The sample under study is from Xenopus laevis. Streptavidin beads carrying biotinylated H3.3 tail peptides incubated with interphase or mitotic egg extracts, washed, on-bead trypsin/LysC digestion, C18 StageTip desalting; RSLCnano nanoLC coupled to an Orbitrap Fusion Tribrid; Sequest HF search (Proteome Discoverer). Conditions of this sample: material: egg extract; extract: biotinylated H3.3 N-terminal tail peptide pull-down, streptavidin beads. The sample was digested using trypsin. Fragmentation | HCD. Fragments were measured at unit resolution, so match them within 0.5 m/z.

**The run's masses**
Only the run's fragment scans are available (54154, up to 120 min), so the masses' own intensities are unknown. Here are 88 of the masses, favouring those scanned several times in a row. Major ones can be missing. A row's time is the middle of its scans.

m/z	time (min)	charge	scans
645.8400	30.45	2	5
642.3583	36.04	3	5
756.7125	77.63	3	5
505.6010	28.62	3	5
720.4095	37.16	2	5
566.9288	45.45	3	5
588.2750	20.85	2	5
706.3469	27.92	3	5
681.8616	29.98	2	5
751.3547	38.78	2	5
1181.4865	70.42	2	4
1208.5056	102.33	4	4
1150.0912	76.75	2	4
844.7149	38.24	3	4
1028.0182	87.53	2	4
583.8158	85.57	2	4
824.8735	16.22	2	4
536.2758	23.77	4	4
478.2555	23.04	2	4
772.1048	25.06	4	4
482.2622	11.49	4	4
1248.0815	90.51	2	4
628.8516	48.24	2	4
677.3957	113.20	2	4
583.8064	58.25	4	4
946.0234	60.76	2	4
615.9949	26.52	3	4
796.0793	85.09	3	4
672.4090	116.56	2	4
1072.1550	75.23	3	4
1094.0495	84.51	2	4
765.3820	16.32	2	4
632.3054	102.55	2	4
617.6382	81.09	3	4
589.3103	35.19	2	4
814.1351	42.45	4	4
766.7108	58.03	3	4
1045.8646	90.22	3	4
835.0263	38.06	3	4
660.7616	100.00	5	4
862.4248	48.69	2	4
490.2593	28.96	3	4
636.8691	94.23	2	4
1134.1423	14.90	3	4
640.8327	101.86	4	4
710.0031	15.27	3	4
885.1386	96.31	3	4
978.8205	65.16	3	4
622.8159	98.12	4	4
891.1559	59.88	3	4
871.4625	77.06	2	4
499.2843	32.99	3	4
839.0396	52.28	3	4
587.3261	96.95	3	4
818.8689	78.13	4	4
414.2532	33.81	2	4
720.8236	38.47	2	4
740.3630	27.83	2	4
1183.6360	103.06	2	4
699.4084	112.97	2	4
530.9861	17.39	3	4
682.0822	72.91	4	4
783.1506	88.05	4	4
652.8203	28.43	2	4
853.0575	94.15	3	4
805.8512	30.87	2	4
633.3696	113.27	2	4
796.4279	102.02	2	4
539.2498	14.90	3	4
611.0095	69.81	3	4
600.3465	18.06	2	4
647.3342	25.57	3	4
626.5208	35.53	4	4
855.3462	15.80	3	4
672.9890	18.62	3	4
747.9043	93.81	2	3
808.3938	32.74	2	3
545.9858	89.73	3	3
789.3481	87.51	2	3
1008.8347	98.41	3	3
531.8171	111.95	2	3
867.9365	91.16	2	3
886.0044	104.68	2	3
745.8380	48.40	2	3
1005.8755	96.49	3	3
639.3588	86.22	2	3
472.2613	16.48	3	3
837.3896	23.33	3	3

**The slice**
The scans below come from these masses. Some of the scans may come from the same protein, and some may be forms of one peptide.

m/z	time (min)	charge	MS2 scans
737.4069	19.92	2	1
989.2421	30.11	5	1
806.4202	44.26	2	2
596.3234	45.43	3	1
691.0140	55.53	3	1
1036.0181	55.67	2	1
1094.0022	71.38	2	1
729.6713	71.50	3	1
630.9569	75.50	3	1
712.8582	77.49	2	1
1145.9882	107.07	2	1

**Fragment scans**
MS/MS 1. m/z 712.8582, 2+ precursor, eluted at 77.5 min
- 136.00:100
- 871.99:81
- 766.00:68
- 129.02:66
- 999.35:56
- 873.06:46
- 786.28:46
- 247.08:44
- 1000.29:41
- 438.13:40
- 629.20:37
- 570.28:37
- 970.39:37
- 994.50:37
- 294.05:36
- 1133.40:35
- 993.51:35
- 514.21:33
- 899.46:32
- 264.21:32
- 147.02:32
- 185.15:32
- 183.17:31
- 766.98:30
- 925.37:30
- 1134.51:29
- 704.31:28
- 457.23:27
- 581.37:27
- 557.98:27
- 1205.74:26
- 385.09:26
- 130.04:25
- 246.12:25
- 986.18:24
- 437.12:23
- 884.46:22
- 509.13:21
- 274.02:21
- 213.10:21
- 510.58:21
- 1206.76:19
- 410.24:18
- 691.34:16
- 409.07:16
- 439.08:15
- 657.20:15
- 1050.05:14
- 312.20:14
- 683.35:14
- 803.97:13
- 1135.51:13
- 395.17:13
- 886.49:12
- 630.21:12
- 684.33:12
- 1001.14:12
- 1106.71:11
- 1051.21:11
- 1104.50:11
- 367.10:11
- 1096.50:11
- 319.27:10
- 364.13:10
Leading candidate: QYYALEVTYFK
Est. probability: 99%
Annotated peaks: 147.02 y1, 294.05 y2, 457.23 y3, 657.20 y5, 786.28 y6, 899.46 y7, 970.39 y8, 1133.40 y9, 129.02 y1-H2O, 274.02 b2-H2O, 437.12 b3-H2O, 438.13 b3-NH3, 509.13 b4-NH3, 136.00 imm. Y, 1134.51 y9 isotope

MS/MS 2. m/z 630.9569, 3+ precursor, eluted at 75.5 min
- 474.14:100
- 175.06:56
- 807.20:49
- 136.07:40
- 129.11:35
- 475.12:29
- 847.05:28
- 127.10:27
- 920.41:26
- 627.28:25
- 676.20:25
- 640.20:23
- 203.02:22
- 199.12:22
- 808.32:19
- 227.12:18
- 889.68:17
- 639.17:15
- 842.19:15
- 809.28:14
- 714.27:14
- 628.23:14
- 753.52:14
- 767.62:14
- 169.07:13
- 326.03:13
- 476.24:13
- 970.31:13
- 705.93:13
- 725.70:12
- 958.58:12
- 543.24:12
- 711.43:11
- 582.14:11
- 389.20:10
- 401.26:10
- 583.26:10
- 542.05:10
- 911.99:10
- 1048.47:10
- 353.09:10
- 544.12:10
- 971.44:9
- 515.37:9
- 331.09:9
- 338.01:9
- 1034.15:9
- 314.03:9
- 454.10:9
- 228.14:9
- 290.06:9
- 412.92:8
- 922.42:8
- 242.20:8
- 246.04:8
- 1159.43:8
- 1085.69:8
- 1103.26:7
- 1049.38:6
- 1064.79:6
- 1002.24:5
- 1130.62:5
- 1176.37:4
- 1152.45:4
Leading candidate: not identified

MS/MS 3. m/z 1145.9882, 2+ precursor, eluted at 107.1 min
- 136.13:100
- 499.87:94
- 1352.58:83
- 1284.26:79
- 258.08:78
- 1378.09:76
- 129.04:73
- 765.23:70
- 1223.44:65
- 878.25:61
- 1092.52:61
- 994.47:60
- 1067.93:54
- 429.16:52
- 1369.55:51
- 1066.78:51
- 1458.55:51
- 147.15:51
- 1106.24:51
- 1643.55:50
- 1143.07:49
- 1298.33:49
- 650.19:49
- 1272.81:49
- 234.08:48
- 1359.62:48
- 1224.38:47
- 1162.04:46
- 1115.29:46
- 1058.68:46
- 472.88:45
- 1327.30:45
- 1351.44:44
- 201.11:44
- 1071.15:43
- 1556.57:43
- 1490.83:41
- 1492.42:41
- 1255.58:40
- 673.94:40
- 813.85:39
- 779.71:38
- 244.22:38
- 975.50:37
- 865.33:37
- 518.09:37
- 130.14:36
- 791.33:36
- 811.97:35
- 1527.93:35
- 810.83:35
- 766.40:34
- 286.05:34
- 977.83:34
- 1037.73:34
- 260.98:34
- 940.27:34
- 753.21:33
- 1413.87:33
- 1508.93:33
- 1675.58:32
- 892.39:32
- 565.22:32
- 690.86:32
Leading candidate: EMGEAMYQQMVDLDETWSK
Est. probability: 99%
Annotated peaks: 147.15 y1, 234.08 y2, 650.19 y5, 765.23 y6, 878.25 y7, 1092.52 y9, 1223.44 y10, 1351.44 y11, 260.98 b2, 518.09 b5, 940.27 b8, 1298.33 b11, 129.04 y1-H2O, 136.13 imm. Y, 766.40 y6 isotope, 1224.38 y10 isotope

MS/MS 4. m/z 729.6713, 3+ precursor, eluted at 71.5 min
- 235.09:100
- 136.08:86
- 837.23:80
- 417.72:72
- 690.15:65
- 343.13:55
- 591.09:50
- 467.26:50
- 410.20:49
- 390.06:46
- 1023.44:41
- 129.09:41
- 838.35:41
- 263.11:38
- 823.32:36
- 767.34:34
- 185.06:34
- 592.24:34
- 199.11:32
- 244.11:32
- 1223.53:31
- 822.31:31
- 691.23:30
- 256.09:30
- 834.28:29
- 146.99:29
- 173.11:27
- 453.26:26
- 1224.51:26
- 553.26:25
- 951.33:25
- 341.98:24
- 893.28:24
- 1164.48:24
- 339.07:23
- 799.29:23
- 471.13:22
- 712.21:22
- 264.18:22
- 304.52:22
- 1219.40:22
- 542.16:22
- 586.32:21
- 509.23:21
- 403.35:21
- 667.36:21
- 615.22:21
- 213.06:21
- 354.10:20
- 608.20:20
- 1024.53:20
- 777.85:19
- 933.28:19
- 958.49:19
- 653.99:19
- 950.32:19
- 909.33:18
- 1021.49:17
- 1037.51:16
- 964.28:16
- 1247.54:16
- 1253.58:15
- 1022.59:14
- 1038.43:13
Leading candidate: YVASGDTGAAAGESLFVSNHAY
Est. probability: 99%
Annotated peaks: 390.06 y3, 591.09 y5, 690.15 y6, 837.23 y7, 950.32 y8, 1037.51 y9, 1223.53 y11, 263.11 b2, 822.31 b9, 893.28 b10, 964.28 b11, 1021.49 b12, 799.29 b17++, 933.28 y8-NH3, 1219.40 b14-H2O, 235.09 a2, 136.08 imm. Y, 691.23 y6 isotope, 838.35 y7 isotope, 1022.59 b12 isotope, 1038.43 y9 isotope, 1224.51 y11 isotope

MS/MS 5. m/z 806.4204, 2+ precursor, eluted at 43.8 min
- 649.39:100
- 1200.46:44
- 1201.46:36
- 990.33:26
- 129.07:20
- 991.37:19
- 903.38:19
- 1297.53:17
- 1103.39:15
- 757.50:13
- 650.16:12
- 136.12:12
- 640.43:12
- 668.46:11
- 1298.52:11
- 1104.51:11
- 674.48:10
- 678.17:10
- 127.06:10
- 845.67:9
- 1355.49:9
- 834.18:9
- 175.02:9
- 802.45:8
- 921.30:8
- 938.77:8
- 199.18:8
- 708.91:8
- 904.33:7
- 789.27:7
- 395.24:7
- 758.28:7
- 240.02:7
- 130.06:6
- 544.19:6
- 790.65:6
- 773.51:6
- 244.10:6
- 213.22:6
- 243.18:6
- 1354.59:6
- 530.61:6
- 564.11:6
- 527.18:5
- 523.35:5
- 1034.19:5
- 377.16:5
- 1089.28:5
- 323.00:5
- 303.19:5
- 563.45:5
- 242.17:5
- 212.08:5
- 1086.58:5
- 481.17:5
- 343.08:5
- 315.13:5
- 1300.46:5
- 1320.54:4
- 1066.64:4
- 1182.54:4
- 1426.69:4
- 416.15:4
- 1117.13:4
Leading candidate: VSAGPPLSTEEQLQR
Est. probability: 99%
Annotated peaks: 175.02 y1, 303.19 y2, 416.15 y3, 544.19 y4, 802.45 y6, 903.38 y7, 990.33 y8, 1103.39 y9, 1200.46 y10, 1297.53 y11, 649.39 y11++, 1354.59 y12, 678.17 y12++, 315.13 b4, 527.18 y4-NH3, 1182.54 y10-H2O, 640.43 y11-H2O++, 240.02 b3-H2O, 921.30 b10-H2O, 481.17 a6, 904.33 y7 isotope, 991.37 y8 isotope, 1104.51 y9 isotope, 1201.46 y10 isotope, 1298.52 y11 isotope

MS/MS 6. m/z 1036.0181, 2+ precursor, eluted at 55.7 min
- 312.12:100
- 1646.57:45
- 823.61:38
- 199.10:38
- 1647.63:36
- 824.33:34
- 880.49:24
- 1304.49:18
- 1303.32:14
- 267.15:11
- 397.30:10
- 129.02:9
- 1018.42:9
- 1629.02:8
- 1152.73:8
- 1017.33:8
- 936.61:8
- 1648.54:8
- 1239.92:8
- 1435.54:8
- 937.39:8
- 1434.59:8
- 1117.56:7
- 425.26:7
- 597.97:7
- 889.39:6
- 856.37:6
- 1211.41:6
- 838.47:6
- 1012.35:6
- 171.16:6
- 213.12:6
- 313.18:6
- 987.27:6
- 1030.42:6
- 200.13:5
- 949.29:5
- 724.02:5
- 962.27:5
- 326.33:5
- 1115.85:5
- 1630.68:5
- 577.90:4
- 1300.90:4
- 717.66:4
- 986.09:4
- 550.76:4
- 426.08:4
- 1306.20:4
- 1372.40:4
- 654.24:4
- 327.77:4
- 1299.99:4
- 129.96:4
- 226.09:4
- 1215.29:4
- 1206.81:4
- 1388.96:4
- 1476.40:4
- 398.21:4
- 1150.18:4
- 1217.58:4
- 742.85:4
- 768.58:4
Leading candidate: VVLIPDMPKEENATEEEK
Est. probability: 90%
Annotated peaks: 949.29 y8, 1434.59 y12, 717.66 y12++, 1646.57 y14, 823.61 y14++, 880.49 y15++, 199.10 b2, 312.12 b3, 425.26 b4, 129.02 y1-H2O, 171.16 a2, 397.30 a4, 1435.54 y12 isotope, 1647.63 y14 isotope

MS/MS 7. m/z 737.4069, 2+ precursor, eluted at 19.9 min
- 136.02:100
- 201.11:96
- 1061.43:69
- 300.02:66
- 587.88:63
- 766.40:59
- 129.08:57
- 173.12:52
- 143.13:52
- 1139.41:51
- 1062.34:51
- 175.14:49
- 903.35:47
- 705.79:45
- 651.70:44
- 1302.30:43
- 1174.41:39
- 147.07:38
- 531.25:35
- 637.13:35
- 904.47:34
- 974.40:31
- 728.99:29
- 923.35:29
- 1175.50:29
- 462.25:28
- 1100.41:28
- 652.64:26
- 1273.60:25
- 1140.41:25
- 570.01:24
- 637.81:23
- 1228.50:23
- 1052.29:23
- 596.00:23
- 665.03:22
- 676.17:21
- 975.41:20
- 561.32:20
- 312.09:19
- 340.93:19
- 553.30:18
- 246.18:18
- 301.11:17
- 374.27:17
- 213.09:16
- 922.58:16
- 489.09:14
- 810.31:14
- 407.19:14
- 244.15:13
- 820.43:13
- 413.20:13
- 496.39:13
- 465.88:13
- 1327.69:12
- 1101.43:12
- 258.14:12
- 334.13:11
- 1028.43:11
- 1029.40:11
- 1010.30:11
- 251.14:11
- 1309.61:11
Leading candidate: SLVLSAHGGYDKVK
Est. probability: 99%
Annotated peaks: 147.07 y1, 246.18 y2, 374.27 y3, 489.09 y4, 766.40 y7, 903.35 y8, 974.40 y9, 1061.43 y10, 531.25 y10++, 1174.41 y11, 587.88 y11++, 1273.60 y12, 637.13 y12++, 201.11 b2, 300.02 b3, 413.20 b4, 1100.41 b11, 1228.50 b12, 1327.69 b13, 129.08 y1-H2O, 553.30 b6-H2O, 1309.61 b13-H2O, 173.12 a2, 136.02 imm. Y, 904.47 y8 isotope, 975.41 y9 isotope, 1062.34 y10 isotope, 1101.43 b11 isotope, 1175.50 y11 isotope

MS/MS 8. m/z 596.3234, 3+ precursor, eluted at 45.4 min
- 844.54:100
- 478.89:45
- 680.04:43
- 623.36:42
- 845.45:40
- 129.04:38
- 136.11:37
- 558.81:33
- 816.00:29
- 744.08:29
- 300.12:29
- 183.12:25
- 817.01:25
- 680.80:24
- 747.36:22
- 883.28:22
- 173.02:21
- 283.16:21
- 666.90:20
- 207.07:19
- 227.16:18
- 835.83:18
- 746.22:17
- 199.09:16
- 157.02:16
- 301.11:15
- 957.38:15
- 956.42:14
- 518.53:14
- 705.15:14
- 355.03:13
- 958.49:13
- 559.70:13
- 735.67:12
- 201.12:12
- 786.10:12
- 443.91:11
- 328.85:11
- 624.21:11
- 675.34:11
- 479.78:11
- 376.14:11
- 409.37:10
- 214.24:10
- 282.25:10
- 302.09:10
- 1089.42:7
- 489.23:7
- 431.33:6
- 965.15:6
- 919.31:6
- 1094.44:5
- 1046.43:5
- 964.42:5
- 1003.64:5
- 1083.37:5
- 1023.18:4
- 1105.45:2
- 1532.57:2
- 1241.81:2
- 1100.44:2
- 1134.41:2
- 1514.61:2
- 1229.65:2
Leading candidate: VGGSQLENANPLIYRR
Est. probability: 99%
Annotated peaks: 409.37 y6++, 558.81 y9++, 623.36 y10++, 680.04 y11++, 744.08 y12++, 816.00 y14++, 844.54 y15++, 157.02 b2, 214.24 b3, 283.16 b4-H2O, 129.04 a2, 136.11 imm. Y

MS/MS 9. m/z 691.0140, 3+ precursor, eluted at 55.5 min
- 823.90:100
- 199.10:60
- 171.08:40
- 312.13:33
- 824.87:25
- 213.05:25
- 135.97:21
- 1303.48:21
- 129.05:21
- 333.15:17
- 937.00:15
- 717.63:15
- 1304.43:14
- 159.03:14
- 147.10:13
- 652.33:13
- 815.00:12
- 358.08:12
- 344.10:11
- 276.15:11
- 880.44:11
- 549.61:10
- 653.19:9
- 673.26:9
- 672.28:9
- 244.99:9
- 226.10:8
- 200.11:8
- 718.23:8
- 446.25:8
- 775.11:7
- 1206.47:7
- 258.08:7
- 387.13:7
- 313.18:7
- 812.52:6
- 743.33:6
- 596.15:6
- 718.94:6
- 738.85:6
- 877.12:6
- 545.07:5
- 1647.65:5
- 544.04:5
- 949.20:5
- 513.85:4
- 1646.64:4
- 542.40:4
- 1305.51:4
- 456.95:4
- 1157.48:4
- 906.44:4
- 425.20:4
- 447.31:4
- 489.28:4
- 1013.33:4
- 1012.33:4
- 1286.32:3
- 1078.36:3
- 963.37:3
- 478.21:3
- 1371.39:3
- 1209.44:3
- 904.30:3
Same neutral mass as scan 6, at another charge and at about the same time. The peaks in common include that scan's b2, b3, b4, y12++, y14, y14++ and y15++.
Leading candidate: VVLIPDMPKEENATEEEK
Est. probability: 99%
Annotated peaks: 147.10 y1, 276.15 y2, 1078.36 y9, 1206.47 y10, 1303.48 y11, 652.33 y11++, 717.63 y12++, 1646.64 y14, 823.90 y14++, 549.61 y14+++, 880.44 y15++, 937.00 y16++, 199.10 b2, 312.13 b3, 425.20 b4, 718.94 b13++, 129.05 y1-H2O, 258.08 y2-H2O, 387.13 y3-H2O, 815.00 y14-H2O++, 171.08 a2, 1304.43 y11 isotope, 1647.65 y14 isotope

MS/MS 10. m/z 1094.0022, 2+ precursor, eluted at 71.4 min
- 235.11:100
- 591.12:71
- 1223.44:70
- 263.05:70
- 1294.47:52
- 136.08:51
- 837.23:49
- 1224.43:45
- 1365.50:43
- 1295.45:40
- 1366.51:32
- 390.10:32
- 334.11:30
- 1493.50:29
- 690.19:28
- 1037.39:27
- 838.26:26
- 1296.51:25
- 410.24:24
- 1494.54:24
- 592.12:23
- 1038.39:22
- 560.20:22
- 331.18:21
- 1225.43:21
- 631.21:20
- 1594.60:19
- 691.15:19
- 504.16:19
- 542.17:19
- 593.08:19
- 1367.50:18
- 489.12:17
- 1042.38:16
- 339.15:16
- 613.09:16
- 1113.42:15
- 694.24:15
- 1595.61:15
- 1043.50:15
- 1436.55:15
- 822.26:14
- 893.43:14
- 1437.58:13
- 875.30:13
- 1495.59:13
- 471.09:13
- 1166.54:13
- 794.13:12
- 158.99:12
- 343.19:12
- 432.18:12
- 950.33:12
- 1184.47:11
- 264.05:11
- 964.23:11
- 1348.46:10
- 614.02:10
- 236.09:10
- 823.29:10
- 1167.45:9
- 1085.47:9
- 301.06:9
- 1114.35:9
The same neutral mass as scan 4, in a different charge state and at about the same time. Shared peaks include scan 4's b11, y3, y5, y6, y7, y8, y9 and y11.
Leading candidate: YVASGDTGAAAGESLFVSNHAY
Est. probability: 99%
Annotated peaks: 390.10 y3, 504.16 y4, 591.12 y5, 690.19 y6, 837.23 y7, 950.33 y8, 1037.39 y9, 1166.54 y10, 1223.44 y11, 1294.47 y12, 1365.50 y13, 1436.55 y14, 1493.50 y15, 1594.60 y16, 263.05 b2, 334.11 b3, 694.24 b7, 822.26 b9, 893.43 b10, 964.23 b11, 1348.46 y13-NH3, 875.30 b10-H2O, 235.11 a2, 592.12 y5 isotope, 838.26 y7 isotope, 1038.39 y9 isotope, 1167.45 y10 isotope, 1224.43 y11 isotope, 1295.45 y12 isotope, 1366.51 y13 isotope, 1437.58 y14 isotope, 1494.54 y15 isotope, 1595.61 y16 isotope

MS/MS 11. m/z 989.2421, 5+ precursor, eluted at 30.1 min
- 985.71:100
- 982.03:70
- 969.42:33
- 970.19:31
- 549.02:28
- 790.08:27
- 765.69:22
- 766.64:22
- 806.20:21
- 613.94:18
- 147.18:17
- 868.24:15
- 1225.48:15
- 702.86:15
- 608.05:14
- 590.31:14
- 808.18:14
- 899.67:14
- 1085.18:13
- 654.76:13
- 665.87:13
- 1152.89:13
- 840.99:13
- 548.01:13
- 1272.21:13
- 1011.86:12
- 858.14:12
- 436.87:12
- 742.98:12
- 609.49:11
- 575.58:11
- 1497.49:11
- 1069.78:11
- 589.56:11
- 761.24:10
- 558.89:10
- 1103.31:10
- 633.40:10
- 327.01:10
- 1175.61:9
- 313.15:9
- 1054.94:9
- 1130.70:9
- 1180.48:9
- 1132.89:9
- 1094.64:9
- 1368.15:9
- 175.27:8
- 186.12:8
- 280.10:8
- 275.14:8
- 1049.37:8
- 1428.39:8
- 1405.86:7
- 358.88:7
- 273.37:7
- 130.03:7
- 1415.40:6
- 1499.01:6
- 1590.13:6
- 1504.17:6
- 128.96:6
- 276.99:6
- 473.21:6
Leading candidate: unassigned

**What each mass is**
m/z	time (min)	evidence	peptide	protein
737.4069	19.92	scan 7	SLVLSAHGGYDKVK	vat1.S
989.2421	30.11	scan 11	unlabelled	-
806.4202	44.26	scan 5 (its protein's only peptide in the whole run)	VSAGPPLSTEEQLQR	birc7.L (rests on one peptide)
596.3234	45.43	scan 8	VGGSQLENANPLIYRR	ciao2b.L
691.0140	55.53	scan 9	VVLIPDMPKEENATEEEK	vat1.S
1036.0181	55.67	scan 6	VVLIPDMPKEENATEEEK	vat1.S
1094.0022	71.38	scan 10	YVASGDTGAAAGESLFVSNHAY	aldoa.L
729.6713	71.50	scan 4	YVASGDTGAAAGESLFVSNHAY	aldoa.L
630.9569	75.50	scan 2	unlabelled	-
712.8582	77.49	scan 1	QYYALEVTYFK	cops5
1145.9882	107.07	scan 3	EMGEAMYQQMVDLDETWSK	Kinesin-like protein (A0A8J0VK45)

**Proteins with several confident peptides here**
- Scans 6, 7 and 9: 2 peptides of LOC100036826 protein (vat1.S, B1H1N8). These scans cover residues 61-74 and 393-410 of its 475 residues.